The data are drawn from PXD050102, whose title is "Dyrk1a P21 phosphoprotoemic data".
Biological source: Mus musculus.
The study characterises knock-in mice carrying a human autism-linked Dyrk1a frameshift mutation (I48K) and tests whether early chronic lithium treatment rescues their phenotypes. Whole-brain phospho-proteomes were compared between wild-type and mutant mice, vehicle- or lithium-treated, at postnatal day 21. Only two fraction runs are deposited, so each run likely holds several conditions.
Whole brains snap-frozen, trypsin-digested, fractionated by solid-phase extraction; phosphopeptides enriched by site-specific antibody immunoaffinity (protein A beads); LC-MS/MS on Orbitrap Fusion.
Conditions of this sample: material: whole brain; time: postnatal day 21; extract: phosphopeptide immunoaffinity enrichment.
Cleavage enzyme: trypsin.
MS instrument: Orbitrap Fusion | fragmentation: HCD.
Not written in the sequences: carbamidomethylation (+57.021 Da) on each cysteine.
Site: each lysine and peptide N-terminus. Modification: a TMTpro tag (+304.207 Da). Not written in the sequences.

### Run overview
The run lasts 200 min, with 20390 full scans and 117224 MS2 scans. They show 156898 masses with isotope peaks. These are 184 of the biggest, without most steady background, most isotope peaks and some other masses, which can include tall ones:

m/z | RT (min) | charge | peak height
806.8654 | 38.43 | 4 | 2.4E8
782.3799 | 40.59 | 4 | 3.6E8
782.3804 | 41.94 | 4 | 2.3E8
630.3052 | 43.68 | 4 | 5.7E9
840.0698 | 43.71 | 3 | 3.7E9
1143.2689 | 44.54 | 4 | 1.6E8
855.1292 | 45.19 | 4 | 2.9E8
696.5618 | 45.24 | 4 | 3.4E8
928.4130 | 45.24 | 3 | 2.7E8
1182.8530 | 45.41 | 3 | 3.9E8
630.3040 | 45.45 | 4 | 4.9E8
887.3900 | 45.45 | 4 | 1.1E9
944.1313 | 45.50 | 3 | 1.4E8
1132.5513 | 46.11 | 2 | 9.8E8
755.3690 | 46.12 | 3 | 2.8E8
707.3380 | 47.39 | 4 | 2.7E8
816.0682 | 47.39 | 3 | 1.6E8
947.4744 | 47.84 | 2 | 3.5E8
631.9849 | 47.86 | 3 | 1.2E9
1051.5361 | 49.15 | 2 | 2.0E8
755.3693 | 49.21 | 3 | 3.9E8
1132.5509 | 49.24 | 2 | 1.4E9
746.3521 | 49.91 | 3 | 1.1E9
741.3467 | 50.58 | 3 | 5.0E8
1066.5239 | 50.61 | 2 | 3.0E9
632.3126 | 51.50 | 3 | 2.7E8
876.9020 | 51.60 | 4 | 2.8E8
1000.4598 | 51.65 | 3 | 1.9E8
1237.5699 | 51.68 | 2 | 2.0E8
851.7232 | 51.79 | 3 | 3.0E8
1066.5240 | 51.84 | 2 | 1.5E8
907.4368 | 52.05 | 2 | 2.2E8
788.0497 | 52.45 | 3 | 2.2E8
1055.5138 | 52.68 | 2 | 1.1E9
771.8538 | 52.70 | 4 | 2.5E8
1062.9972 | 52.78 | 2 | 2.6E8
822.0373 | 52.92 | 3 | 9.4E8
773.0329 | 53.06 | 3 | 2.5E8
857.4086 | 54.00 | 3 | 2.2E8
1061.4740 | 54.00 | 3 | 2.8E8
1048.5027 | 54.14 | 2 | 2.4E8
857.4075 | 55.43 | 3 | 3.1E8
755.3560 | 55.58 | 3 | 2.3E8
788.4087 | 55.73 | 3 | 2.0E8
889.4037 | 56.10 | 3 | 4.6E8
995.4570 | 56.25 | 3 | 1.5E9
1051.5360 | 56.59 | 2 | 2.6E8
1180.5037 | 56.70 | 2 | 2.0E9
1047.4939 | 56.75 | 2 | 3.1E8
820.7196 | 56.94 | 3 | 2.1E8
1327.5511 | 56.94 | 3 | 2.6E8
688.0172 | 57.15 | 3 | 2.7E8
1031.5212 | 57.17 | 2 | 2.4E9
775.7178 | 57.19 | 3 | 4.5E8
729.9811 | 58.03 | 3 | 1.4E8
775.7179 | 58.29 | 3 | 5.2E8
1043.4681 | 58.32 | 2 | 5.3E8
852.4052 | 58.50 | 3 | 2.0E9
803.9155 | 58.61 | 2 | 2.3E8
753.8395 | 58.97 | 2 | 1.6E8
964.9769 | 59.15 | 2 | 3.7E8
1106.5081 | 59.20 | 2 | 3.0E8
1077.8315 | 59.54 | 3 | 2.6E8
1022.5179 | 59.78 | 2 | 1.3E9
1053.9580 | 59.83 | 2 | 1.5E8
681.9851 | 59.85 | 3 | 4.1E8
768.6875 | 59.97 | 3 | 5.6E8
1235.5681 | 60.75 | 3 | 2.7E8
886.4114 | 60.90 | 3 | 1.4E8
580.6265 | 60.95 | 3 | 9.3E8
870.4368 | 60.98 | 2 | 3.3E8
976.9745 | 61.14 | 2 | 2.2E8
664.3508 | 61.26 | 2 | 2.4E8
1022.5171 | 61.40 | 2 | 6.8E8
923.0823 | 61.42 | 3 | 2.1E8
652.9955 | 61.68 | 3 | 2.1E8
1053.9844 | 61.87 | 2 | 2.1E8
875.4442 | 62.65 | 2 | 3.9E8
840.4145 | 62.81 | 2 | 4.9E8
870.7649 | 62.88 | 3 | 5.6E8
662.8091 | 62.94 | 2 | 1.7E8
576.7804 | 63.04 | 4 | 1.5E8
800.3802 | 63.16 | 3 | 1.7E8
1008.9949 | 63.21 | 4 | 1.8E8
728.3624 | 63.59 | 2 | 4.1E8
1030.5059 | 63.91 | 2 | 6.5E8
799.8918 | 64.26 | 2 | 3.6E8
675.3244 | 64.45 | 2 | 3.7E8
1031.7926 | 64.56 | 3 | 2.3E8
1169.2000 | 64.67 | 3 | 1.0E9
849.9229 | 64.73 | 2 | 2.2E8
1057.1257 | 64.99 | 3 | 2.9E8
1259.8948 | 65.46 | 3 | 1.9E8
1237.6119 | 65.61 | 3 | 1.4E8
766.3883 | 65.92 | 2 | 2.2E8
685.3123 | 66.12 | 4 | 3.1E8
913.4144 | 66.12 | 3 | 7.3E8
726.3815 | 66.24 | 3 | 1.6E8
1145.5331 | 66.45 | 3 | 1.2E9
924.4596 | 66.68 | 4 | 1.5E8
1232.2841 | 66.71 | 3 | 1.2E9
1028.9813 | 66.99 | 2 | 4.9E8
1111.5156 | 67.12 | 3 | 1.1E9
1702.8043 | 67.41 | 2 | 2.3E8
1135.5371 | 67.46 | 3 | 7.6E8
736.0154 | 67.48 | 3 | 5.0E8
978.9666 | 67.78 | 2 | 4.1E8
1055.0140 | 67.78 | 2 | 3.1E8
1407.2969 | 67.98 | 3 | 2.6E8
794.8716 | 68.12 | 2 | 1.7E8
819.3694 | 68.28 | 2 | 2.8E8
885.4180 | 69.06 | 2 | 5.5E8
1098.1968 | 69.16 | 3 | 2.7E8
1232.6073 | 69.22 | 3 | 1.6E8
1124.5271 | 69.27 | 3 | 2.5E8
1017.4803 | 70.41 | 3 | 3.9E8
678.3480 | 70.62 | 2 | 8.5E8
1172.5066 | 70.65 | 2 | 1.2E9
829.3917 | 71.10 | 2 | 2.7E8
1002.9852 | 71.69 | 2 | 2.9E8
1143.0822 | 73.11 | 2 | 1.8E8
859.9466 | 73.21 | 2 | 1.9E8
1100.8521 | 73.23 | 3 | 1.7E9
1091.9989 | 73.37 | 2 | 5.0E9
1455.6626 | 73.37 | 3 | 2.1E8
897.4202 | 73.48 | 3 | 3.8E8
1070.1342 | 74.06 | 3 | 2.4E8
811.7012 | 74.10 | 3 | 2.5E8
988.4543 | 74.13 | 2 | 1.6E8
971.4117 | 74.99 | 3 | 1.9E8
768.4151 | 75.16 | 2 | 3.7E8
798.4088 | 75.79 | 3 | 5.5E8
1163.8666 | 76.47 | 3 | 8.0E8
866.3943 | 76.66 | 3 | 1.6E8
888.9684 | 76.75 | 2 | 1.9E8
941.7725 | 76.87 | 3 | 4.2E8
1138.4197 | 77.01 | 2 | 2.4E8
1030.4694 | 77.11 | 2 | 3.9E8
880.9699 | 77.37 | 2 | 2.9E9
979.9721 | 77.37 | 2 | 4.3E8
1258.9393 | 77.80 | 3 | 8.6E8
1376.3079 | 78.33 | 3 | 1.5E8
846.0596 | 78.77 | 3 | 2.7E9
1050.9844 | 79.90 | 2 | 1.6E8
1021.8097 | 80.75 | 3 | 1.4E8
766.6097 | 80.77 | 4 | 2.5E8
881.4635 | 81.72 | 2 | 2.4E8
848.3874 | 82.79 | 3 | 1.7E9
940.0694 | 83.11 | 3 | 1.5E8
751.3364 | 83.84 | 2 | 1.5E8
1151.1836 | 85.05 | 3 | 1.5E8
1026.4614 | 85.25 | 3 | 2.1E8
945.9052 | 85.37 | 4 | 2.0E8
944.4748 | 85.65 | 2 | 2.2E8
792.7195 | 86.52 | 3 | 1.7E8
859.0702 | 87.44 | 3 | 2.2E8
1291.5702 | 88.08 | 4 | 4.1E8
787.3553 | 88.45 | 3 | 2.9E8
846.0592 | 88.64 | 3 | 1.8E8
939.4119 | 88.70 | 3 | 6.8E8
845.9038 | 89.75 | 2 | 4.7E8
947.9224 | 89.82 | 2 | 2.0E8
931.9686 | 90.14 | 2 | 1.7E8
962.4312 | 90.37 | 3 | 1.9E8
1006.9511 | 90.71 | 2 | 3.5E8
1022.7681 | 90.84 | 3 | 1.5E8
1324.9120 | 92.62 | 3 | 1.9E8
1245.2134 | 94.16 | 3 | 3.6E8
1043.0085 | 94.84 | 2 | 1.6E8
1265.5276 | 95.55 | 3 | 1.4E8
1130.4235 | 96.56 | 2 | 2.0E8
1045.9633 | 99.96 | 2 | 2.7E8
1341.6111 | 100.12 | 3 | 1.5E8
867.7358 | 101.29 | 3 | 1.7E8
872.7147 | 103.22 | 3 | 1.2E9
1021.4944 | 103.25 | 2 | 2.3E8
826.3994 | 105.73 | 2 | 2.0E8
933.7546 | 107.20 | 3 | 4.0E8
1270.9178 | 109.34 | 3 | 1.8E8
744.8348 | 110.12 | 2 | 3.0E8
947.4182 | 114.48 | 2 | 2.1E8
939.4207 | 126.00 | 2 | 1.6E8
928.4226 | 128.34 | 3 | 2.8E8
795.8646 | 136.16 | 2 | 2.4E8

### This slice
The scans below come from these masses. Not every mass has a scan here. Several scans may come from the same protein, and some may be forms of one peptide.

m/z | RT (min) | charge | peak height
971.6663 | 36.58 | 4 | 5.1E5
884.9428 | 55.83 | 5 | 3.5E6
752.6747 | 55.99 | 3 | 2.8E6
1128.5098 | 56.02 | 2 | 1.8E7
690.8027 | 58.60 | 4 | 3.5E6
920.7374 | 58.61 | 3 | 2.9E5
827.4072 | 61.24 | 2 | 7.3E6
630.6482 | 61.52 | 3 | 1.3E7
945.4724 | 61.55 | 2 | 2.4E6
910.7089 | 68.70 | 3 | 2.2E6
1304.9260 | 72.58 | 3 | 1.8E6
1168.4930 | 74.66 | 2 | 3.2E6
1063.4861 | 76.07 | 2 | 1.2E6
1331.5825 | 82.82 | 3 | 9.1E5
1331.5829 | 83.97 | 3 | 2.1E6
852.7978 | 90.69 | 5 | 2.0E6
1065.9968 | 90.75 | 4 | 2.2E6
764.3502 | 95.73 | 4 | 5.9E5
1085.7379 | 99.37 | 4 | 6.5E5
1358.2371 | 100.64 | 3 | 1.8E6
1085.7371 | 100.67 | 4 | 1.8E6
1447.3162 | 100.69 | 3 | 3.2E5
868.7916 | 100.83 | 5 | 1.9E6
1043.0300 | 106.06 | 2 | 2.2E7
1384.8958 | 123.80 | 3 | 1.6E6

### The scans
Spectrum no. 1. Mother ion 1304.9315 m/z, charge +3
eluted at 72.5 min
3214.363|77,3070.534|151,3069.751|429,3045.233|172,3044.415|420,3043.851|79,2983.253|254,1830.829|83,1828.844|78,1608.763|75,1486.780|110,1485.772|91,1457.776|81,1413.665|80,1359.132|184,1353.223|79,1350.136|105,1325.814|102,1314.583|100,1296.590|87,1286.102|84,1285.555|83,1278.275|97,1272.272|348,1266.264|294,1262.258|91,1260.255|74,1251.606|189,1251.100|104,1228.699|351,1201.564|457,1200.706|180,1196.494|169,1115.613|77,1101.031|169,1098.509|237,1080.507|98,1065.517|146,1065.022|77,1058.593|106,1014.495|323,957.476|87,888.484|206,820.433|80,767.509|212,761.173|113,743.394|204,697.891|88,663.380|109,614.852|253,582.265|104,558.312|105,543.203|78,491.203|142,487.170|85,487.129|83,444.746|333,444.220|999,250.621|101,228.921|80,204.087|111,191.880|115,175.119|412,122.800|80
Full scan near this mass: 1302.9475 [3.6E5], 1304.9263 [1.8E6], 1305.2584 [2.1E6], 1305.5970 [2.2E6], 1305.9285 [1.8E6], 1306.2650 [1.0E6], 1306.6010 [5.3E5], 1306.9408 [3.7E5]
Identified fragments: {"y1": 175.119, "y4": 444.220, "y12": 1196.494, "b6": 888.484, "b6++": 444.746, "b8": 1058.593, "b9": 1115.613, "b9++": 558.312, "b10": 1228.699, "b10++": 614.852, "b11++": 663.380, "b12": 1485.772, "b12++": 743.394, "b14++": 820.433, "b18++": 1014.495, "b19++": 1065.022, "b22++": 1201.564, "b23++": 1251.100, "b25++": 1359.132, "y12-H3PO4": 1098.509, "y14-H3PO4": 1314.583, "y15-H3PO4": 1413.665, "b24-NH3++": 1286.102, "b25-H2O++": 1350.136, "a10": 1200.706, "p-H3PO4+++": 1272.272, "PGGSED internal": 543.203, "b19++ iso1": 1065.517, "b23++ iso1": 1251.606, "b12 iso1": 1486.780}
Peptide candidates:
* SAGRPDAVGLPCPGGSEDTASDVSEPSGSAVSS[Phospho]PGDR (confidence 0.70)
* SAGRPDAVGLPCPGGSEDTASDVSEPSGS[Phospho]AVSSPGDR (confidence 0.10)
* SAGRPDAVGLPCPGGSEDTASDVSEPSGSAVS[Phospho]SPGDR (confidence 0.05)
These differ only in where the modification sits.
Protein: Dihydropyrimidinase-related protein 1 (Crmp1, Q6P1J1)

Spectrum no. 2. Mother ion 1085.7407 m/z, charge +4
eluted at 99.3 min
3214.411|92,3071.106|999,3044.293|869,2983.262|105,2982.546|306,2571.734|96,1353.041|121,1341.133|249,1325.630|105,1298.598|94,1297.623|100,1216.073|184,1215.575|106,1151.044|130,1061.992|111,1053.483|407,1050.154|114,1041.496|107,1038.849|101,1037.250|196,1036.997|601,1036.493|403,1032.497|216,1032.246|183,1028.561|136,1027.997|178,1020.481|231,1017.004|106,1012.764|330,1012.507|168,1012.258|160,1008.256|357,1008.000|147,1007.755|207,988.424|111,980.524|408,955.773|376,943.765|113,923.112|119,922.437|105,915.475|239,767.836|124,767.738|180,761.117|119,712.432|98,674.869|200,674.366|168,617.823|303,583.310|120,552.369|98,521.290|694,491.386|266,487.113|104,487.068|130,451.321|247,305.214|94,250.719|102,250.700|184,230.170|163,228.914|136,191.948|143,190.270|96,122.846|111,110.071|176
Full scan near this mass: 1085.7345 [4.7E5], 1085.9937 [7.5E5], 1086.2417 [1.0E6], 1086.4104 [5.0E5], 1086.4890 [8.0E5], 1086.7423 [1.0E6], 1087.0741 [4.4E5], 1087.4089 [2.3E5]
Identified fragments: {"y1": 451.321, "y2": 552.369, "y6": 980.524, "y15++": 1036.493, "y17++": 1151.044, "y18++": 1215.575, "y24": 3214.411, "b2": 521.290, "b6-H3PO4": 915.475, "b7-H3PO4": 1028.561, "b8-H3PO4++": 583.310, "immonium H": 110.071, "cleaved tag": 305.214, "y15++ iso1": 1036.997, "y18++ iso1": 1216.073}
Peptide candidates:
* TDPS[Phospho]LDLHS[Phospho]LS[Phospho]SIETQPAQEEHREDPDSETK (confidence 0.35)
* TDPS[Phospho]LDLHS[Phospho]LSS[Phospho]IETQPAQEEHREDPDSETK (confidence 0.25)
* TDPS[Phospho]LDLHSLS[Phospho]S[Phospho]IETQPAQEEHREDPDSETK (confidence 0.25)
These differ only in where the modification sits.
Protein: Protein 4.1 (Epb41, P48193)

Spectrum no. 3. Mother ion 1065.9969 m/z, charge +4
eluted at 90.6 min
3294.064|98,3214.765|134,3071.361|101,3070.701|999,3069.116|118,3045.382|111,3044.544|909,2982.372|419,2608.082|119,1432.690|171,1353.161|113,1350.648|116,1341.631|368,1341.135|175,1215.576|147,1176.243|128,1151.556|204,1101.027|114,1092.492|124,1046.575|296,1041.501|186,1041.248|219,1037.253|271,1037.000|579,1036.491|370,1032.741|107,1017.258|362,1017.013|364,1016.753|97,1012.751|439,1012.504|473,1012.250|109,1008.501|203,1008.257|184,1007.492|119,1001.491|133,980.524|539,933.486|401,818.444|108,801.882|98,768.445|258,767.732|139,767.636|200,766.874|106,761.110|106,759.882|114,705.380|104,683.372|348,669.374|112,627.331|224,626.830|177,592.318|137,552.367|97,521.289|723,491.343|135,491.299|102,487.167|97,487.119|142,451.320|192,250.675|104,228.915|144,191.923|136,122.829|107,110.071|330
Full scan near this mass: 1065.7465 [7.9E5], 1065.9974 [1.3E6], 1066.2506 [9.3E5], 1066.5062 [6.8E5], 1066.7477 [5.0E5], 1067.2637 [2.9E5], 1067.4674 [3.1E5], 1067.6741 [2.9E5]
Identified fragments: {"y1": 451.320, "y2": 552.367, "y4": 768.445, "y6": 980.524, "y15++": 1036.491, "y18++": 1215.576, "b2": 521.289, "b4": 705.380, "b6": 933.486, "b7": 1046.575, "b8++": 592.318, "b9": 1350.648, "b9-H3PO4++": 626.830, "b10-H3PO4++": 683.372, "b11-H3PO4++": 766.874, "p-H3PO4++++": 1041.248, "immonium H": 110.071, "b9-H3PO4++ iso1": 627.331, "y15++ iso1": 1037.000, "p-H3PO4++++ iso1": 1041.501}
Peptide candidates:
* TDPSLDLHS[Phospho]LS[Phospho]SIETQPAQEEHREDPDSETK as its M+1 isotope (confidence 0.75)
* TDPSLDLHS[Phospho]LSS[Phospho]IETQPAQEEHREDPDSETK as its M+1 isotope (confidence 0.15)
* TDPSLDLHS[Phospho]LS[Phospho]SIETQ[Deamidated]PAQEEHREDPDSETK (confidence 0.05)
Protein: Protein 4.1 (Epb41, P48193)

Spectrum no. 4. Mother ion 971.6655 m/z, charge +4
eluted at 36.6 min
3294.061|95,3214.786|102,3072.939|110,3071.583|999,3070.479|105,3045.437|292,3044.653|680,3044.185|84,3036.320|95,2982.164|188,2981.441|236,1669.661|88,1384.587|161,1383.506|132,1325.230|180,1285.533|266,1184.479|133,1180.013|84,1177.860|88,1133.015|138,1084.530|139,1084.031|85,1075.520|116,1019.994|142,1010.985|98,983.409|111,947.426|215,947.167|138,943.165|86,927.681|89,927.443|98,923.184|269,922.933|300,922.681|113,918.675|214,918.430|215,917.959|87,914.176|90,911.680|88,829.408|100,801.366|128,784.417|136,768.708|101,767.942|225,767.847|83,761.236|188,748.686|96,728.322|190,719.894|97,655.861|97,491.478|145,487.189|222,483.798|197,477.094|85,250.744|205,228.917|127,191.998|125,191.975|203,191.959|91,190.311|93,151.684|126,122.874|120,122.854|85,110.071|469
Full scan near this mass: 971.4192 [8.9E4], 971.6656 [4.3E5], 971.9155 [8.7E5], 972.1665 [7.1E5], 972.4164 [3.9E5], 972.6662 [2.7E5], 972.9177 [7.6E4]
Identified fragments: {"y6": 728.322, "y12": 1383.506, "b3++": 483.798, "b6++": 655.861, "b7++": 719.894, "b8++": 784.417, "b10++": 918.430, "b14++": 1133.015, "b15+++": 801.366, "y9-H3PO4": 983.409, "y11-H3PO4": 1184.479, "y12-H3PO4": 1285.533, "b13-H3PO4++": 1019.994, "b14-H3PO4++": 1084.031, "p-H3PO4++++": 947.167, "immonium H": 110.071, "b14-H3PO4++ iso1": 1084.530}
Peptide candidates:
* NKDQSEQETS[Phospho]DADQHVTSNAS[Phospho]DSESSYR (confidence 0.60)
* NKDQSEQET[Phospho]SDADQHVTSNAS[Phospho]DSESSYR (confidence 0.20)
These differ only in where the modification sits.
Protein: Isoform 2 of Disks large homolog 1 (Dlg1, Q811D0-2) (or a close relative), if the peptide is right

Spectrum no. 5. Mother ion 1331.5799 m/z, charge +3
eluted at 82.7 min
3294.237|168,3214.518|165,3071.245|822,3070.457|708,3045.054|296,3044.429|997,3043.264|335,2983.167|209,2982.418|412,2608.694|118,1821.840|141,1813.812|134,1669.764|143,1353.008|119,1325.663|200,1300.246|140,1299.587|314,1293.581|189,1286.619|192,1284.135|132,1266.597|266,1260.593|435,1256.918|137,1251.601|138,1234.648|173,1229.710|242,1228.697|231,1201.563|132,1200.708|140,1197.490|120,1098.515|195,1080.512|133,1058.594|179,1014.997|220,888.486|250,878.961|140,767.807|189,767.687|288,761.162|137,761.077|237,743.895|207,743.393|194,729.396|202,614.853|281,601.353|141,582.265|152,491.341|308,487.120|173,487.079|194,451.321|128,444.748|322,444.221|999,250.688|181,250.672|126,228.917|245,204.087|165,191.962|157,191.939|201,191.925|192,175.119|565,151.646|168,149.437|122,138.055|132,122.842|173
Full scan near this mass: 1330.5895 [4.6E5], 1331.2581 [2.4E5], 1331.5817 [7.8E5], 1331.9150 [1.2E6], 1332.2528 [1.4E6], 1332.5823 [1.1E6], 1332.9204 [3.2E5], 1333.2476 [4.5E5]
Identified fragments: {"y1": 175.119, "y4": 444.221, "b6": 888.486, "b6++": 444.748, "b8": 1058.594, "b10": 1228.697, "b10++": 614.853, "b12++": 743.393, "b22++": 1201.563, "y12-H3PO4": 1098.515, "a10": 1200.708, "b12++ iso1": 743.895, "b10 iso1": 1229.710}
Peptide candidates:
* SAGRPDAVGLPCPGGSEDTASDVS[Phospho]EPSGSAVSS[Phospho]PGDR (confidence 0.30)
Protein: Dihydropyrimidinase-related protein 1 (Crmp1, Q6P1J1), if the peptide is right

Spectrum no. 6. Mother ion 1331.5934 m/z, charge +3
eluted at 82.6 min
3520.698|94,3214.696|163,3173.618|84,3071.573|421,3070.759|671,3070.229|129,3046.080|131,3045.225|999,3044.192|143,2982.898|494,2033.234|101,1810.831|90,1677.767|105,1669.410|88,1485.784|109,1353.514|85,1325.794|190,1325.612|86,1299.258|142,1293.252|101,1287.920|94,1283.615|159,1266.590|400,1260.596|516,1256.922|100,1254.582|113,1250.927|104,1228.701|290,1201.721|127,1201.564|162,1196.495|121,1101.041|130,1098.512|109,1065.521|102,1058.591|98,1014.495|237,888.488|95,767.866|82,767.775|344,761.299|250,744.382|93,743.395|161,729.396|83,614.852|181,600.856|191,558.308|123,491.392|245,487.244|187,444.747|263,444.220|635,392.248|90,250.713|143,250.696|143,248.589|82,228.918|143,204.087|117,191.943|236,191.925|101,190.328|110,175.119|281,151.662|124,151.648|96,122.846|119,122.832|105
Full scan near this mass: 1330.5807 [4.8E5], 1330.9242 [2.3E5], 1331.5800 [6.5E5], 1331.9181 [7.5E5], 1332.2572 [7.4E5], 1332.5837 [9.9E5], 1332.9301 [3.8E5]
Identified fragments: {"y1": 175.119, "y4": 444.220, "y12": 1196.495, "b1": 392.248, "b6": 888.488, "b6++": 444.747, "b8": 1058.591, "b9++": 558.308, "b10": 1228.701, "b10++": 614.852, "b12": 1485.784, "b12++": 743.395, "b18++": 1014.495, "b22++": 1201.564, "y12-H3PO4": 1098.512}
Peptide candidates:
* SAGRPDAVGLPCPGGSEDTASDVS[Phospho]EPSGSAVSS[Phospho]PGDR (confidence 0.60)
* SAGRPDAVGLPCPGGSEDTASDVS[Phospho]EPSGS[Phospho]AVSSPGDR (confidence 0.10)
* SAGRPDAVGLPCPGGSEDTASDVS[Phospho]EPSGSAVS[Phospho]SPGDR (confidence 0.05)
These differ only in where the modification sits.
Protein: Dihydropyrimidinase-related protein 1 (Crmp1, Q6P1J1), if the peptide is right

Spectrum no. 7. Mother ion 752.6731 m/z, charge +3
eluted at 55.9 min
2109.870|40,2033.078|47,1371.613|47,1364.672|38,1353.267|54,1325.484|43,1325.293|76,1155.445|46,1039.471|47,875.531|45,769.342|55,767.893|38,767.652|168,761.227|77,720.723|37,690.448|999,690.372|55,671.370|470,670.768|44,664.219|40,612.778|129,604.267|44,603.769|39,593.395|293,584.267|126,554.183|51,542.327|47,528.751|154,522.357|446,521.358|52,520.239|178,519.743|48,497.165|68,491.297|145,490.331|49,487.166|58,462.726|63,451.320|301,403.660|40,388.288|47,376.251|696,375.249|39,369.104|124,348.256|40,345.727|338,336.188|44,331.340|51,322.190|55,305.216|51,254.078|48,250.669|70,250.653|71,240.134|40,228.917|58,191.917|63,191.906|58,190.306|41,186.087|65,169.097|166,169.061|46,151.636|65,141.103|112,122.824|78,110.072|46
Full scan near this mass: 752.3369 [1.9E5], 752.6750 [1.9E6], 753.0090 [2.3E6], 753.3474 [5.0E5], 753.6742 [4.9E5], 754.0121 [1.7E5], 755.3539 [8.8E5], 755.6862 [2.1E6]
Identified fragments: {"y1": 451.320, "y2": 522.357, "y3": 593.395, "y4": 690.448, "y4++": 345.727, "y6": 875.531, "b1": 376.251, "b4": 769.342, "b3-H3PO4": 542.327, "b4-H3PO4": 671.370, "b8-H3PO4": 1155.445, "a1": 348.256, "PA-CO internal": 141.103, "PA internal": 169.097, "QG internal": 186.087, "PAA internal": 240.134, "cleaved tag": 305.216}
Peptide candidates:
* APS[Phospho]ESS[Phospho]DDQGQPAAK (confidence 0.65)
* APS[Phospho]ES[Phospho]SDDQGQPAAK (confidence 0.35)
These differ only in where the modification sits.
Protein: Protein turtle homolog B (Igsf9b, E9PZ19)

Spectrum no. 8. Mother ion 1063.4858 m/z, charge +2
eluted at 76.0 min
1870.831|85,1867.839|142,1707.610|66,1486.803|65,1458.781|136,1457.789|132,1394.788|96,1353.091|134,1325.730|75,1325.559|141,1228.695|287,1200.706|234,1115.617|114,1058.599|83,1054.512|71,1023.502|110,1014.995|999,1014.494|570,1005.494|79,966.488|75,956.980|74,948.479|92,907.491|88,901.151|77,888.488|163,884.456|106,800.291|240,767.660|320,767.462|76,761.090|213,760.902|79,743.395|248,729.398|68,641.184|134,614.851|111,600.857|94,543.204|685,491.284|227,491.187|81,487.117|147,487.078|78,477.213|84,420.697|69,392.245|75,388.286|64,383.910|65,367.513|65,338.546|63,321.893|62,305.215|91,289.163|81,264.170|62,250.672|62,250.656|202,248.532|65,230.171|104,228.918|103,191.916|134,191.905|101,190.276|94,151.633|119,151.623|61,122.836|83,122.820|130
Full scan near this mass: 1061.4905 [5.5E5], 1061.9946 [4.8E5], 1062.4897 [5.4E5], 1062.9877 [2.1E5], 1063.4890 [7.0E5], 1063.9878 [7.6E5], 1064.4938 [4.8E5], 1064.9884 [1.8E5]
Identified fragments: {"y6": 641.184, "b1": 392.245, "b6": 888.488, "b8": 1058.599, "b9": 1115.617, "b10": 1228.695, "b10++": 614.851, "b12++": 743.395, "y6-H3PO4": 543.204, "y8-H3PO4": 800.291, "a10": 1200.706, "p-H3PO4++": 1014.494, "cleaved tag": 305.215, "p-H3PO4++ iso1": 1014.995}
Peptide candidates:
* SAGRPDAVGLPCPGGS[Phospho]ED (confidence 0.85)
Protein: Dihydropyrimidinase-related protein 1 (Crmp1, Q6P1J1)

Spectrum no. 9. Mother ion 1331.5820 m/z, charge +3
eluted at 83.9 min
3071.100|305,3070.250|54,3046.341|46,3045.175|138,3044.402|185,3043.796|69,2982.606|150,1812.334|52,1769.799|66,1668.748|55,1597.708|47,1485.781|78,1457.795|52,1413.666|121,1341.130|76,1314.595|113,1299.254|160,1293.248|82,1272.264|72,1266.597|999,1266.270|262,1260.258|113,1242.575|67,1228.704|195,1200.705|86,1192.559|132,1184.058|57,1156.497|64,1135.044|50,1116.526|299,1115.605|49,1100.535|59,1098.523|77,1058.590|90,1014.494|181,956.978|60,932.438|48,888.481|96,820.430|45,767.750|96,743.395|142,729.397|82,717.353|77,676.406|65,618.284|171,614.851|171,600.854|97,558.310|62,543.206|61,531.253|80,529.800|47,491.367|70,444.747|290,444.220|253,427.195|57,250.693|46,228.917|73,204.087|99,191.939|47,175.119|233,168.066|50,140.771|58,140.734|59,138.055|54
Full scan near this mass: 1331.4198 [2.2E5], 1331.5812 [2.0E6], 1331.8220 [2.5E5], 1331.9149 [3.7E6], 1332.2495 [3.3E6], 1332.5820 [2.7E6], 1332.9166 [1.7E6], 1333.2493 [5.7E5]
Compared with scan 8, the neutral mass is about 1866.77 Da heavier. Shared peaks include scan 8's b6, b8, b9, b10, b10++ and b12++.
Identified fragments: {"y1": 175.119, "y4": 444.220, "y5": 531.253, "y6": 618.284, "y7": 717.353, "y10": 932.438, "y12": 1116.526, "b4": 676.406, "b6": 888.481, "b6++": 444.747, "b8": 1058.590, "b8++": 529.800, "b9": 1115.605, "b9++": 558.310, "b10": 1228.704, "b10++": 614.851, "b12": 1485.781, "b12++": 743.395, "b14++": 820.430, "b17++": 956.978, "b18++": 1014.494, "b20++": 1100.535, "y4-NH3": 427.195, "y12-H2O": 1098.523, "y14-H3PO4": 1314.595, "y15-H3PO4": 1413.666, "b21-H3PO4++": 1135.044, "b22-H3PO4++": 1192.559, "a10": 1200.705, "PGGSED internal": 543.206}
Peptide candidates:
* SAGRPDAVGLPCPGGSEDTAS[Phospho]DVS[Phospho]EPSGSAVSSPGDR (confidence 0.80)
* SAGRPDAVGLPCPGGSEDTAS[Phospho]DVSEPS[Phospho]GSAVSSPGDR (confidence 0.10)
These differ only in where the modification sits.
Protein: Dihydropyrimidinase-related protein 1 (Crmp1, Q6P1J1)

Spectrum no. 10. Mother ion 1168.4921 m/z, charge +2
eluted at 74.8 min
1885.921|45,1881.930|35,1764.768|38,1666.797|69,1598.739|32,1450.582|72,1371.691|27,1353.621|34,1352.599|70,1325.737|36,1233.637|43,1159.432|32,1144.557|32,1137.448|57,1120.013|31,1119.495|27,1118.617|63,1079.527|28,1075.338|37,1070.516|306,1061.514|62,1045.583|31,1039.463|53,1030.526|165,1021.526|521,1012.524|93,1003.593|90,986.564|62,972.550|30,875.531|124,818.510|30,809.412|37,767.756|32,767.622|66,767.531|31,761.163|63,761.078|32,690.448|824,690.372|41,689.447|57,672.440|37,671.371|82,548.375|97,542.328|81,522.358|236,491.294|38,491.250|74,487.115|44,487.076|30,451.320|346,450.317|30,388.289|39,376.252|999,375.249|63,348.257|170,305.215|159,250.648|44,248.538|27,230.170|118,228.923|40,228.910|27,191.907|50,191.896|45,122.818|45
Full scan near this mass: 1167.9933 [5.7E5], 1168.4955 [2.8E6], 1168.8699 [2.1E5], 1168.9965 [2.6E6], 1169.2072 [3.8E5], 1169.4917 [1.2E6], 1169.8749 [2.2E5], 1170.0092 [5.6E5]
Identified fragments: {"y1": 451.320, "y2": 522.358, "y4": 690.448, "y5": 818.510, "y6": 875.531, "y7": 1003.593, "y8": 1118.617, "y9": 1233.637, "b1": 376.252, "y4-H2O": 672.440, "y7-NH3": 986.564, "b3-H3PO4": 542.328, "b4-H3PO4": 671.371, "a1": 348.257, "p-H3PO4++": 1119.495, "cleaved tag": 305.215}
Peptide candidates:
* APS[Phospho]ES[Phospho]S[Phospho]DDQGQPAAK (confidence 0.98)
Protein: Protein turtle homolog B (Igsf9b, E9PZ19)

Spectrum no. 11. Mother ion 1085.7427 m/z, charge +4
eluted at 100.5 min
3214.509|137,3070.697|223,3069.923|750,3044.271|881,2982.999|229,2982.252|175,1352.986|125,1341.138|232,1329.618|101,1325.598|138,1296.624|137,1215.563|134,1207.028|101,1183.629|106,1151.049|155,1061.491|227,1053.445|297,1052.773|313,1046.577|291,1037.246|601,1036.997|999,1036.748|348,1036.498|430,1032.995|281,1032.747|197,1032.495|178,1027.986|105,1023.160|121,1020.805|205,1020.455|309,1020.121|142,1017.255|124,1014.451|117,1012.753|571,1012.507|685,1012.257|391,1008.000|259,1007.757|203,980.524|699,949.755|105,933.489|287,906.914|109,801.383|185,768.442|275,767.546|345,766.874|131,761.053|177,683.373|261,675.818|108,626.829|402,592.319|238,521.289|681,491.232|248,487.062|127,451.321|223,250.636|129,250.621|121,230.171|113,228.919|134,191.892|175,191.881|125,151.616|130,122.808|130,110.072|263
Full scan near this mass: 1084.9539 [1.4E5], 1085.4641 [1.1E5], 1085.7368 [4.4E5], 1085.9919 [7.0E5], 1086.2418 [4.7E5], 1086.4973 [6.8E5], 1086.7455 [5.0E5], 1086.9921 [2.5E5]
Identified fragments: {"y1": 451.321, "y4": 768.442, "y6": 980.524, "y15++": 1036.498, "y17++": 1151.049, "y18++": 1215.563, "b2": 521.289, "b6": 933.489, "b7": 1046.577, "b8": 1183.629, "b8++": 592.319, "b9++": 675.818, "y15-NH3++": 1027.986, "b9-H3PO4++": 626.829, "b10-H3PO4++": 683.373, "b11-H3PO4++": 766.874, "b13-H3PO4++": 906.914, "immonium H": 110.072, "y15++ iso1": 1036.997}
Peptide candidates:
* TDPSLDLHS[Phospho]LS[Phospho]S[Phospho]IETQPAQEEHREDPDSETK (confidence 0.90)
Protein: Protein 4.1 (Epb41, P48193)

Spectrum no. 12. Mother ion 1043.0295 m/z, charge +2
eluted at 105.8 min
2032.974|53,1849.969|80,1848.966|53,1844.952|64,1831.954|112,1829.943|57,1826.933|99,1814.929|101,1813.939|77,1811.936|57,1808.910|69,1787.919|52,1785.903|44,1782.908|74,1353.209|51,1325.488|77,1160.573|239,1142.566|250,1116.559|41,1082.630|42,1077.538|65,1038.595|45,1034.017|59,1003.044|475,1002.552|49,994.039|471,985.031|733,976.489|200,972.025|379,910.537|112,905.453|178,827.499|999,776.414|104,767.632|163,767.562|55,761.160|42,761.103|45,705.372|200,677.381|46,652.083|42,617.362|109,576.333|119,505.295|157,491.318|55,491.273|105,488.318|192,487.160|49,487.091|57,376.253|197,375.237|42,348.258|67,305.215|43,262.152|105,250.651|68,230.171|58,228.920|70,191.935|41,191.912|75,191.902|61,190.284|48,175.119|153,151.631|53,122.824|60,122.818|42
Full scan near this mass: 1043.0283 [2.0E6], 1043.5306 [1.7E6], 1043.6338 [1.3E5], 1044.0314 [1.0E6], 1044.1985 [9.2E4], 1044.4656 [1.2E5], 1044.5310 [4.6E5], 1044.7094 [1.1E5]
Identified fragments: {"y1": 175.119, "y2": 262.152, "y3": 375.237, "y4": 488.318, "y5": 617.362, "y7": 827.499, "b1": 376.253, "b2": 505.295, "b3": 576.333, "b4": 705.372, "b5": 776.414, "b6": 905.453, "b7": 976.489, "b8": 1077.538, "y8-H3PO4": 910.537, "y10-H3PO4": 1082.630, "b9-H3PO4": 1160.573, "a1": 348.258, "a4": 677.381, "p-H3PO4++": 994.039, "p-H2O++": 1034.017, "cleaved tag": 305.215}
Peptide candidates:
* AEAEAEATT[Phospho]PIELISR (confidence 0.99)
Protein: Protein turtle homolog B (Igsf9b, E9PZ19)

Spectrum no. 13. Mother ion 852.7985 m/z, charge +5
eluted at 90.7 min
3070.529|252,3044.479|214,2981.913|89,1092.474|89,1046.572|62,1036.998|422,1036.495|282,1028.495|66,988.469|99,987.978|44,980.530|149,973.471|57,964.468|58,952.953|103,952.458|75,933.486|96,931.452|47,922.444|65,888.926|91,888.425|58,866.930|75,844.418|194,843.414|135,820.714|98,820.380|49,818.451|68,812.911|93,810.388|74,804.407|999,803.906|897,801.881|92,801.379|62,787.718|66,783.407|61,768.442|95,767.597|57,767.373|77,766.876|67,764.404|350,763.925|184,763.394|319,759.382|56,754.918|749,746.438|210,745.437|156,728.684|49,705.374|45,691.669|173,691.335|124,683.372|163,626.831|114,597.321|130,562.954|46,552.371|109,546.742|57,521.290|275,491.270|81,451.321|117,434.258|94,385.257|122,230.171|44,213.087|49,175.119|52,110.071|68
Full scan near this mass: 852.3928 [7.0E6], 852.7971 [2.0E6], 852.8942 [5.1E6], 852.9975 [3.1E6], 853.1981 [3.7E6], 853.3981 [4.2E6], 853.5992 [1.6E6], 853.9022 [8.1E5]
Against scan 11, this peptide measures about 79.99 Da lighter. Shared peaks include that scan's b2, b6, b7, y1, y4, y6 and y15++.
Identified fragments: {"y1": 451.321, "y2": 552.371, "y4": 768.442, "y6": 980.530, "y10++": 759.382, "y12++": 888.425, "y13++": 952.458, "y14++": 987.978, "y15++": 1036.495, "y15+++": 691.335, "b2": 521.290, "b4": 705.374, "b5": 818.451, "b6": 933.486, "b7": 1046.572, "b9-H3PO4++": 626.831, "b10-H3PO4++": 683.372, "b11-H3PO4++": 766.876, "b12-H3PO4++": 810.388, "b13-H3PO4++": 866.930, "b14-H3PO4++": 931.452, "immonium H": 110.071, "y15+++ iso1": 691.669, "b11-H3PO4++ iso1": 767.373, "y12++ iso1": 888.926, "y13++ iso1": 952.953, "y15++ iso1": 1036.998}
Peptide candidates:
* TDPSLDLHS[Phospho]LS[Phospho]SIETQPAQEEHREDPDSETK (confidence 0.75)
* TDPSLDLHS[Phospho]LSS[Phospho]IETQPAQEEHREDPDSETK (confidence 0.25)
These differ only in where the modification sits.
Protein: Protein 4.1 (Epb41, P48193)

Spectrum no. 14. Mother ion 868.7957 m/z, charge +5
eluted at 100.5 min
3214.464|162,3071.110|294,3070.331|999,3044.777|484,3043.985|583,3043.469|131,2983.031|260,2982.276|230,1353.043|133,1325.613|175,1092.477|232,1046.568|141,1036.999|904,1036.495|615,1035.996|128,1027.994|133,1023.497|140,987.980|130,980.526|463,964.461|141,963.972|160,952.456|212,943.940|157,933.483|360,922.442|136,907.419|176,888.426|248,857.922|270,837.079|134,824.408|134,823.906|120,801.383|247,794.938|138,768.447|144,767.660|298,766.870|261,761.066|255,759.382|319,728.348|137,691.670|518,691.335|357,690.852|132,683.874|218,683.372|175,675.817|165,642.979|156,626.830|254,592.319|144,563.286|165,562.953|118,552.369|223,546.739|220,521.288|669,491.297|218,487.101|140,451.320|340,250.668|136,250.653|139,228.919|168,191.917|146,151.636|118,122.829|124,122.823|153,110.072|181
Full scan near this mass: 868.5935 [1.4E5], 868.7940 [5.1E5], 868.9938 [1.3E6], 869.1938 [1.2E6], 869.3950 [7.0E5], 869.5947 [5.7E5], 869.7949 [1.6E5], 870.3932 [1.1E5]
Identified fragments: {"y1": 451.320, "y2": 552.369, "y4": 768.447, "y6": 980.526, "y9++": 690.852, "y10++": 759.382, "y11++": 823.906, "y12++": 888.426, "y13++": 952.456, "y14++": 987.980, "y15++": 1036.495, "y15+++": 691.335, "b2": 521.288, "b6": 933.483, "b7": 1046.568, "b8++": 592.319, "b9++": 675.817, "y13-NH3++": 943.940, "y15-NH3++": 1027.994, "b9-H3PO4++": 626.830, "b10-H3PO4++": 683.372, "b11-H3PO4++": 766.870, "immonium H": 110.072, "b10-H3PO4++ iso1": 683.874, "y15+++ iso1": 691.670, "y11++ iso1": 824.408, "y15++ iso1": 1036.999}
Peptide candidates:
* TDPSLDLHS[Phospho]LS[Phospho]S[Phospho]IETQPAQEEHREDPDSETK (confidence 0.50)
* TDPSLDLHS[Phospho]LS[Phospho]SIET[Phospho]QPAQEEHREDPDSETK (confidence 0.40)
* TDPSLDLHS[Phospho]LSS[Phospho]IET[Phospho]QPAQEEHREDPDSETK (confidence 0.10)
These differ only in where the modification sits.
Protein: Protein 4.1 (Epb41, P48193)

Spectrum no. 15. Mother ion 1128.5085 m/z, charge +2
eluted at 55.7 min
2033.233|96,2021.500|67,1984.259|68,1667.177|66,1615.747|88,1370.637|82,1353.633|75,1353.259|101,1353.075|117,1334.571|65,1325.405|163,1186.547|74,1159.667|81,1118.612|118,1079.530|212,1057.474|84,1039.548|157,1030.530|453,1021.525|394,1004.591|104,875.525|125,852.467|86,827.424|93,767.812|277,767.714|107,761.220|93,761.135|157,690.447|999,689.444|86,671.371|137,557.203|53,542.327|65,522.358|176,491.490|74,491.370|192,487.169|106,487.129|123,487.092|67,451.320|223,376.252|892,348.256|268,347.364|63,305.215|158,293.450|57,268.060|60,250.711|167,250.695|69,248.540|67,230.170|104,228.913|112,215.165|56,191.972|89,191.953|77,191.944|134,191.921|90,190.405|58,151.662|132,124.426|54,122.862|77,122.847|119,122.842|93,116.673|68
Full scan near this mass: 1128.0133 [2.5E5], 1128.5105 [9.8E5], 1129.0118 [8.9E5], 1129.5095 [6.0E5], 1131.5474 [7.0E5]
Identified fragments: {"y1": 451.320, "y2": 522.358, "y4": 690.447, "y6": 875.525, "y8": 1118.612, "b1": 376.252, "b3-H3PO4": 542.327, "b4-H3PO4": 671.371, "a1": 348.256, "cleaved tag": 305.215}
Peptide candidates:
* APS[Phospho]ES[Phospho]SDDQGQPAAK (confidence 0.45)
* APS[Phospho]ESS[Phospho]DDQGQPAAK (confidence 0.45)
* APSES[Phospho]S[Phospho]DDQGQPAAK (confidence 0.05)
These differ only in where the modification sits.
Protein: Protein turtle homolog B (Igsf9b, E9PZ19)

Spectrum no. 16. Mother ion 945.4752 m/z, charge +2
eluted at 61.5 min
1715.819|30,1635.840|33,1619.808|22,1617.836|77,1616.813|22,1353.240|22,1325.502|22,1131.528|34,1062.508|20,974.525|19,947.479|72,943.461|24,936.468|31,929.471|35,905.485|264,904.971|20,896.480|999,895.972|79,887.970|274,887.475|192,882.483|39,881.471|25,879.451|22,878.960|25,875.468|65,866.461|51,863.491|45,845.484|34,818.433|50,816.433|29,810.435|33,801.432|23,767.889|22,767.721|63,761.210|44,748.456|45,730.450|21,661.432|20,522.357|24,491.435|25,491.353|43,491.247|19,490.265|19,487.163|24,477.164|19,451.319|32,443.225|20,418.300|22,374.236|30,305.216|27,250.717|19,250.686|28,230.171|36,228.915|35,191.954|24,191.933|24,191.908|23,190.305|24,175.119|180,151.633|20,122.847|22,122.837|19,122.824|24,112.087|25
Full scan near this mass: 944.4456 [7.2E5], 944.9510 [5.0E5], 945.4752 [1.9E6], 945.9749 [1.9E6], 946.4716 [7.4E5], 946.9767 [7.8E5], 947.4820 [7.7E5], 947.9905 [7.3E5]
Identified fragments: {"y1": 175.119, "y4": 490.265, "y7": 818.433, "y8": 947.479, "y9": 1062.508, "b1": 418.300, "b3": 661.432, "b5": 943.461, "b12": 1715.819, "y8-H2O": 929.471, "y10-H3PO4": 1131.528, "b4-H3PO4": 730.450, "b5-H3PO4": 845.484, "b6-H3PO4": 974.525, "b12-H3PO4": 1617.836, "p-H3PO4++": 896.480, "p-H2O++": 936.468, "immonium R-NH3": 112.087, "cleaved tag": 305.216}
Peptide candidates:
* LSRS[Phospho]DEQLSSLDR (confidence 0.98)
Protein: CRK SH3-binding GNRP (Rapgef1, Q3UHC1)

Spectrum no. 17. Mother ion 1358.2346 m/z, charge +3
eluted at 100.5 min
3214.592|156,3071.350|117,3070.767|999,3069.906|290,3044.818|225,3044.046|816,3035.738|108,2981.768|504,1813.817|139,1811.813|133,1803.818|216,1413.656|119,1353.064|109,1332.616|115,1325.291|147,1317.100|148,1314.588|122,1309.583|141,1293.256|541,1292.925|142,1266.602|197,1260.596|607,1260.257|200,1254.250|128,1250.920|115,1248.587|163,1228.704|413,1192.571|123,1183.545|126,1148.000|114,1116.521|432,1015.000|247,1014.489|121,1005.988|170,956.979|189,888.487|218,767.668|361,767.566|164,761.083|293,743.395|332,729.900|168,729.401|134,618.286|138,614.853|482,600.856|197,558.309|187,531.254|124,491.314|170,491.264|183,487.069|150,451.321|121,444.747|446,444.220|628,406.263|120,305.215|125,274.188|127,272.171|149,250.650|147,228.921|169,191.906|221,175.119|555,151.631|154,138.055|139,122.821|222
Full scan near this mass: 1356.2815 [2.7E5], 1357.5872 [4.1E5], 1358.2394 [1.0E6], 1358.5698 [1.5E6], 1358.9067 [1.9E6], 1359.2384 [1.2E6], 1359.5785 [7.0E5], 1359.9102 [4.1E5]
Relative to scan 8, the neutral mass is about 1946.72 Da heavier. Shared peaks include that scan's b6, b10, b10++ and b12++.
Identified fragments: {"y1": 175.119, "y4": 444.220, "y5": 531.254, "y6": 618.286, "y12": 1116.521, "b6": 888.487, "b6++": 444.747, "b9++": 558.309, "b10": 1228.704, "b10++": 614.853, "b12++": 743.395, "b17++": 956.979, "b18++": 1014.489, "y14-H3PO4": 1314.588, "y15-H3PO4": 1413.656, "b18-NH3++": 1005.988, "cleaved tag": 305.215}
Peptide candidates:
* SAGRPDAVGLPCPGGSEDT[Phospho]AS[Phospho]DVS[Phospho]EPSGSAVSSPGDR (confidence 0.75)
Protein: Dihydropyrimidinase-related protein 1 (Crmp1, Q6P1J1), if the peptide is right

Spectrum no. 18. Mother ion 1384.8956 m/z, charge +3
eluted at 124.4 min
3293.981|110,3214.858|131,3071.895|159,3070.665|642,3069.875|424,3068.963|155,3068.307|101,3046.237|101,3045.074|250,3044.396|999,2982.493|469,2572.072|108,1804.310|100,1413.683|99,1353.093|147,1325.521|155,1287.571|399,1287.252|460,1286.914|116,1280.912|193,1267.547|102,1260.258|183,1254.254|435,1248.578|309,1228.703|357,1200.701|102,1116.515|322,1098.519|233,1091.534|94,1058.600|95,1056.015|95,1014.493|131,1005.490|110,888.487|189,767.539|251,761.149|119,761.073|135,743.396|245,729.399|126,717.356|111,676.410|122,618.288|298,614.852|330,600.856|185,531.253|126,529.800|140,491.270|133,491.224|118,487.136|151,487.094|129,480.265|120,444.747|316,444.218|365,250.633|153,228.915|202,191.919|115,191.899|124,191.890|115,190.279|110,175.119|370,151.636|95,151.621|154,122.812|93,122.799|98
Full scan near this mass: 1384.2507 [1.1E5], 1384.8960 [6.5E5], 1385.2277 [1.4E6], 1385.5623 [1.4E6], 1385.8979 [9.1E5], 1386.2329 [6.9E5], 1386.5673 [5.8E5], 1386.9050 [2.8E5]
Identified fragments: {"y1": 175.119, "y4": 444.218, "y5": 531.253, "y6": 618.288, "y7": 717.356, "b4": 676.410, "b6": 888.487, "b6++": 444.747, "b7++": 480.265, "b8": 1058.600, "b8++": 529.800, "b10": 1228.703, "b10++": 614.852, "b12++": 743.396, "y12-H3PO4": 1098.519, "b18-H3PO4++": 1005.490, "b19-H3PO4++": 1056.015, "b20-H3PO4++": 1091.534, "a10": 1200.701}
Peptide candidates:
* SAGRPDAVGLPCPGGS[Phospho]EDTAS[Phospho]DVS[Phospho]EPS[Phospho]GSAVSSPGDR (confidence 0.25)
* SAGRPDAVGLPCPGGSEDT[Phospho]AS[Phospho]DVS[Phospho]EPS[Phospho]GSAVSSPGDR (confidence 0.20)
* SAGRPDAVGLPCPGGS[Phospho]EDTAS[Phospho]DVS[Phospho]EPSGS[Phospho]AVSSPGDR (confidence 0.20)
* SAGRPDAVGLPCPGGSEDT[Phospho]AS[Phospho]DVS[Phospho]EPSGS[Phospho]AVSSPGDR (confidence 0.15)
These differ only in where the modification sits.
Protein: Dihydropyrimidinase-related protein 1 (Crmp1, Q6P1J1), if the peptide is right

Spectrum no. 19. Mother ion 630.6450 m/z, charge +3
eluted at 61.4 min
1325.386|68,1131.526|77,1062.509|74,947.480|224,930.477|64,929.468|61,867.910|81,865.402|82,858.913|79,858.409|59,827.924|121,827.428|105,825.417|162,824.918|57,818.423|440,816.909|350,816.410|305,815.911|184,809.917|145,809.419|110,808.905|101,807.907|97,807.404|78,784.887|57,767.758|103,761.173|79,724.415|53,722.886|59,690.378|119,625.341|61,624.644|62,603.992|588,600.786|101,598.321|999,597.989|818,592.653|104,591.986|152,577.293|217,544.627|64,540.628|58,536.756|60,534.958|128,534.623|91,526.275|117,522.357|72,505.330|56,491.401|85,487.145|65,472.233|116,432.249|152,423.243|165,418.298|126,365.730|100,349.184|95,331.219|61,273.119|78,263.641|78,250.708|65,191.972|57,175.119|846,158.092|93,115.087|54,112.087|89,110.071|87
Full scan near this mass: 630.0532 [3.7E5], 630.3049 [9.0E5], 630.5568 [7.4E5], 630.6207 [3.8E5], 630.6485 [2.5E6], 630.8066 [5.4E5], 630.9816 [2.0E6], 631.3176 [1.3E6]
The same neutral mass as scan 16, in a different charge state and at about the same time. The peaks in common include that scan's b1, y1, y8 and y9.
Identified fragments: {"y1": 175.119, "y5": 577.293, "y6": 690.378, "y8": 947.480, "y9": 1062.509, "b1": 418.298, "b2": 505.330, "b3++": 331.219, "b5++": 472.233, "b6++": 536.756, "b7++": 600.786, "b12++": 858.409, "y1-NH3": 158.092, "y2-NH3": 273.119, "y8-H2O": 929.468, "y10-H3PO4": 1131.526, "b4-H3PO4++": 365.730, "b5-H3PO4++": 423.243, "b12-H3PO4++": 809.419, "p-H3PO4+++": 597.989, "p-H2O+++": 624.644, "immonium R-NH3": 112.087, "p-H3PO4+++ iso1": 598.321, "b12-H3PO4++ iso1": 809.917, "b12++ iso1": 858.913, "y8-H2O iso1": 930.477}
Peptide candidates:
* LSRS[Phospho]DEQLSSLDR (confidence 0.99)
Protein: CRK SH3-binding GNRP (Rapgef1, Q3UHC1)

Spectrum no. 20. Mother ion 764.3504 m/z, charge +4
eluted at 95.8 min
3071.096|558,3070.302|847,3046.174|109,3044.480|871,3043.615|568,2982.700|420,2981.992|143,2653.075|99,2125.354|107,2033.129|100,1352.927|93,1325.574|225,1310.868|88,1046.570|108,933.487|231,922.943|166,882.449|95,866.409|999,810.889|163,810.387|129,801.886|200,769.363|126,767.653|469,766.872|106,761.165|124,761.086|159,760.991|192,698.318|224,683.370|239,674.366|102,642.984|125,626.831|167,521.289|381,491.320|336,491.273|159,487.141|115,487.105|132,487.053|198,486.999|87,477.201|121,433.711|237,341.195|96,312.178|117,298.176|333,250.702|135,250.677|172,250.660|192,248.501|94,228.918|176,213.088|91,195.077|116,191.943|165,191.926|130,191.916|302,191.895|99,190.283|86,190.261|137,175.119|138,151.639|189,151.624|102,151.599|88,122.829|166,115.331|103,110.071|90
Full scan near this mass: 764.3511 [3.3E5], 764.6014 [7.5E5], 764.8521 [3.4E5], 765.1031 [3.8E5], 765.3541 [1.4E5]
Compared with scan 11, this peptide measures about 1285.57 Da lighter. Recurring here: that scan's b2, b6 and b7.
Identified fragments: {"y1": 175.119, "y2": 312.178, "y5": 698.318, "y6": 769.363, "y7": 866.409, "y7++": 433.711, "b2": 521.289, "b6": 933.487, "b7": 1046.570, "b9-H3PO4++": 626.831, "b10-H3PO4++": 683.370, "b11-H3PO4++": 766.872, "b12-H3PO4++": 810.387, "PSL internal": 298.176, "immonium H": 110.071, "b12-H3PO4++ iso1": 810.889}
Peptide candidates:
* TDPSLDLHS[Phospho]LS[Phospho]SIETQPAQEEHR (confidence 0.85)
* TDPSLDLHS[Phospho]LSS[Phospho]IETQPAQEEHR (confidence 0.15)
These differ only in where the modification sits.
Protein: Protein 4.1 (Epb41, P48193)

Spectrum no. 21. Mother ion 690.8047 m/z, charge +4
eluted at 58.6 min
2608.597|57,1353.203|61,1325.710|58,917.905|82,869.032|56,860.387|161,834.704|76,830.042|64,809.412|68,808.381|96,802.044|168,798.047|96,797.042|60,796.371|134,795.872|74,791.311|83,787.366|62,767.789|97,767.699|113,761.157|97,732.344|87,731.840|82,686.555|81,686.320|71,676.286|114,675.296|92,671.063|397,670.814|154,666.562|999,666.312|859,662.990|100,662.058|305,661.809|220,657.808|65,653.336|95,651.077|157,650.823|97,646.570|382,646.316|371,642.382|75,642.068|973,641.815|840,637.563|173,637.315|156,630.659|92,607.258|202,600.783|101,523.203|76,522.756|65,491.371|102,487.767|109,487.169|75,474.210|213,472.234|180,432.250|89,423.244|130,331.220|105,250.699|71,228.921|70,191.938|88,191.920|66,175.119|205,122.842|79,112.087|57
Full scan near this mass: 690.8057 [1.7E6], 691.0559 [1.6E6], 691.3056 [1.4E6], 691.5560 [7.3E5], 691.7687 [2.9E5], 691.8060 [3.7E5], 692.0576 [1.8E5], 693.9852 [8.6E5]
Against scan 19, the neutral mass is about 870.28 Da heavier. The peaks in common include that scan's b3++, b5++, b7++ and y1.
Identified fragments: {"y1": 175.119, "y5": 607.258, "y8++": 523.203, "b3++": 331.220, "b5++": 472.234, "b7++": 600.783, "b14+++": 662.990, "y6-H3PO4": 676.286, "y7-H3PO4": 791.311, "y8-H3PO4++": 474.210, "y12-H3PO4++": 675.296, "y13-H3PO4++": 731.840, "y14-H3PO4++": 795.872, "y15-H3PO4++": 860.387, "y16-H3PO4++": 917.905, "b5-H3PO4++": 423.244, "b6-H3PO4++": 487.767, "p-H3PO4++++": 666.312, "p-NH3++++": 686.555, "immonium R-NH3": 112.087, "p-H3PO4++++ iso1": 666.562, "y13-H3PO4++ iso1": 732.344, "y14-H3PO4++ iso1": 796.371}
Peptide candidates:
* LSRS[Phospho]DEQLSSLDRDS[Phospho]GQCSR (confidence 0.85)
* LS[Phospho]RSDEQLSSLDRDS[Phospho]GQCSR (confidence 0.10)
These differ only in where the modification sits.
Protein: CRK SH3-binding GNRP (Rapgef1, Q3UHC1)

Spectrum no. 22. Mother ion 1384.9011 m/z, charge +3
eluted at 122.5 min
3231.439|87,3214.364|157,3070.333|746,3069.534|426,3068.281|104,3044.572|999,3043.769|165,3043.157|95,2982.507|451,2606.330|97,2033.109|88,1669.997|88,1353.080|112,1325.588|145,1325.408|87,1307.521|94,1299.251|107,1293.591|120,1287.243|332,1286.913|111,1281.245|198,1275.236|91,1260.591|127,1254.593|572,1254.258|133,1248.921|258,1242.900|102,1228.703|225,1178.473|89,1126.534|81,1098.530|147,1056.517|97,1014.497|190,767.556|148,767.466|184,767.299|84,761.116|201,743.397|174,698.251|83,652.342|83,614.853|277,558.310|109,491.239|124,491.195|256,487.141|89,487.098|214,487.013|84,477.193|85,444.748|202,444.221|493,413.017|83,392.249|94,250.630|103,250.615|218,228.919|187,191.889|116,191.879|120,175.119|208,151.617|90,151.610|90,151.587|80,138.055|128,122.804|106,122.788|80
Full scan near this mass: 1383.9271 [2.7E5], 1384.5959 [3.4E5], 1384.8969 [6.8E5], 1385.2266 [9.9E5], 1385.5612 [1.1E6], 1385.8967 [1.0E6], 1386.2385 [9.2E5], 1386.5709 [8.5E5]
Identified fragments: {"y1": 175.119, "y4": 444.221, "y6": 698.251, "b1": 392.249, "b6++": 444.748, "b9++": 558.310, "b10": 1228.703, "b10++": 614.853, "b12++": 743.397, "b18++": 1014.497, "y13-H3PO4": 1307.521, "b19-NH3++": 1056.517, "b24-H3PO4++": 1325.588}
Peptide candidates:
* SAGRPDAVGLPCPGGSEDTAS[Phospho]DVS[Phospho]EPS[Phospho]GSAVSS[Phospho]PGDR (confidence 0.20)
* SAGRPDAVGLPCPGGSEDTAS[Phospho]DVS[Phospho]EPSGS[Phospho]AVSS[Phospho]PGDR (confidence 0.20)
* SAGRPDAVGLPCPGGSEDT[Phospho]ASDVS[Phospho]EPS[Phospho]GSAVSS[Phospho]PGDR (confidence 0.10)
* SAGRPDAVGLPCPGGSEDT[Phospho]ASDVS[Phospho]EPSGS[Phospho]AVSS[Phospho]PGDR (confidence 0.10)
These differ only in where the modification sits.
Protein: Dihydropyrimidinase-related protein 1 (Crmp1, Q6P1J1), if the peptide is right

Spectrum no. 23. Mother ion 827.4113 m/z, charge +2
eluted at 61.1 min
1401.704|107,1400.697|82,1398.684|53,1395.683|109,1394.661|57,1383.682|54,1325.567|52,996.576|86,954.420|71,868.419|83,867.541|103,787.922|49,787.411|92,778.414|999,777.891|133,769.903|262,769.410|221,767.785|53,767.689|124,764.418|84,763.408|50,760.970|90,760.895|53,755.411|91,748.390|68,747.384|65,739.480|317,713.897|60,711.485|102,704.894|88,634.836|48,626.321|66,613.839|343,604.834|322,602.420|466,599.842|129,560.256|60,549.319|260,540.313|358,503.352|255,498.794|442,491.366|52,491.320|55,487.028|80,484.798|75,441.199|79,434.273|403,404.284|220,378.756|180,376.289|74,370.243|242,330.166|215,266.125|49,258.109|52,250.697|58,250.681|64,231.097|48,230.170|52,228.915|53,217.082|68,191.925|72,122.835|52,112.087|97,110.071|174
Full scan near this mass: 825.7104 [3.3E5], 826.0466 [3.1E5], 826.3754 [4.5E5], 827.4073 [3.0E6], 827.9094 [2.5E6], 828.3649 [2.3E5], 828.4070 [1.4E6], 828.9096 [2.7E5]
Identified fragments: {"b1": 404.284, "b2": 503.352, "b3": 602.420, "b4": 739.480, "b5": 867.541, "b5++": 434.273, "b6": 996.576, "b6++": 498.794, "b7++": 549.319, "b8++": 613.839, "y2-H3PO4": 217.082, "y3-H3PO4": 330.166, "y5-H3PO4": 560.256, "y8-H3PO4": 954.420, "b7-H2O++": 540.313, "b8-H2O++": 604.834, "b10-H3PO4++": 704.894, "a1": 376.289, "a4": 711.485, "p-H3PO4++": 778.414, "ET internal": 231.097, "QE internal": 258.109, "HQ internal": 266.125, "immonium H": 110.071}
Peptide candidates:
* VVVHQETEIS[Phospho]E (confidence 0.95)
* VVVHQET[Phospho]EISE (confidence 0.05)
These differ only in where the modification sits.
Protein: Protein 4.1 (Epb41, P48193)

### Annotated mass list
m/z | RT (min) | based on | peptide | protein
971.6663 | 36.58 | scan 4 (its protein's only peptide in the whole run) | NKDQSEQETS[Phospho]DADQHVTSNAS[Phospho]DSESSYR (uncertain) | Dlg1 (or a close relative), if the peptide is right (rests on one peptide)
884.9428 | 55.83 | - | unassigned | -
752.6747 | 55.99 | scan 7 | APS[Phospho]ESS[Phospho]DDQGQPAAK (site uncertain) | Igsf9b
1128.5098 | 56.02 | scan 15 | APS[Phospho]ES[Phospho]SDDQGQPAAK (site uncertain) | Igsf9b
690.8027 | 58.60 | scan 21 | LSRS[Phospho]DEQLSSLDRDS[Phospho]GQCSR (site uncertain) | Rapgef1
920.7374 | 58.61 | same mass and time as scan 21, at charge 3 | LSRS[Phospho]DEQLSSLDRDS[Phospho]GQCSR (site uncertain) | Rapgef1
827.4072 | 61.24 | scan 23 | VVVHQETEIS[Phospho]E (site uncertain) | Epb41
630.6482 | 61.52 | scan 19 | LSRS[Phospho]DEQLSSLDR | Rapgef1
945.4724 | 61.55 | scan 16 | LSRS[Phospho]DEQLSSLDR | Rapgef1
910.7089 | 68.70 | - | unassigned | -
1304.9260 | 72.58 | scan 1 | SAGRPDAVGLPCPGGSEDTASDVSEPSGSAVSS[Phospho]PGDR (site uncertain) | Crmp1
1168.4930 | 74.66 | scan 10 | APS[Phospho]ES[Phospho]S[Phospho]DDQGQPAAK | Igsf9b
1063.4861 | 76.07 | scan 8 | SAGRPDAVGLPCPGGS[Phospho]ED | Crmp1
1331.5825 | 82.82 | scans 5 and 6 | SAGRPDAVGLPCPGGSEDTASDVS[Phospho]EPSGSAVSS[Phospho]PGDR (uncertain) | Crmp1, if the peptide is right
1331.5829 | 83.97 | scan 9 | SAGRPDAVGLPCPGGSEDTAS[Phospho]DVS[Phospho]EPSGSAVSSPGDR (site uncertain) | Crmp1
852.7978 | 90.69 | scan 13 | TDPSLDLHS[Phospho]LS[Phospho]SIETQPAQEEHREDPDSETK (site uncertain) | Epb41
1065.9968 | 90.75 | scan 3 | TDPSLDLHS[Phospho]LS[Phospho]SIETQPAQEEHREDPDSETK as its M+1 isotope (modification uncertain) | Epb41
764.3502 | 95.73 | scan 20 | TDPSLDLHS[Phospho]LS[Phospho]SIETQPAQEEHR (site uncertain) | Epb41
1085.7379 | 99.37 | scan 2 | TDPS[Phospho]LDLHS[Phospho]LS[Phospho]SIETQPAQEEHREDPDSETK (site uncertain) | Epb41
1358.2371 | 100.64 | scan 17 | SAGRPDAVGLPCPGGSEDT[Phospho]AS[Phospho]DVS[Phospho]EPSGSAVSSPGDR (uncertain) | Crmp1, if the peptide is right
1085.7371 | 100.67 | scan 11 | TDPSLDLHS[Phospho]LS[Phospho]S[Phospho]IETQPAQEEHREDPDSETK | Epb41
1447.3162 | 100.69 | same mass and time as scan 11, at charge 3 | TDPSLDLHS[Phospho]LS[Phospho]S[Phospho]IETQPAQEEHREDPDSETK | Epb41
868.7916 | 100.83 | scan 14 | TDPSLDLHS[Phospho]LS[Phospho]S[Phospho]IETQPAQEEHREDPDSETK (site uncertain) | Epb41
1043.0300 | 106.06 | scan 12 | AEAEAEATT[Phospho]PIELISR | Igsf9b
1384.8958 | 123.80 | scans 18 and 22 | SAGRPDAVGLPCPGGS[Phospho]EDTAS[Phospho]DVS[Phospho]EPS[Phospho]GSAVSSPGDR (only a guess) | Crmp1, if the peptide is right

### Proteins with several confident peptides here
- Scans 1, 8 and 9: 2 peptides of Dihydropyrimidinase-related protein 1 (Crmp1, Q6P1J1). These scans cover residues 66-102 of its 686 residues. Scans 5, 6, 17, 18 and 22 may belong here too.
- Scans 2, 3, 11, 13, 14, 20 and 23: 3 peptides of Protein 4.1 (Epb41, P48193). These scans cover residues 143-173 and 847-857 of its 858 residues.
- Scans 7, 10, 12 and 15: 2 peptides of Protein turtle homolog B (Igsf9b, E9PZ19). These scans cover residues 792-806 and 837-852 of its 1328 residues.
- Scans 16, 19 and 21: 2 peptides of CRK SH3-binding GNRP (Rapgef1, Q3UHC1). These scans cover residues 372-391 of its 1224 residues.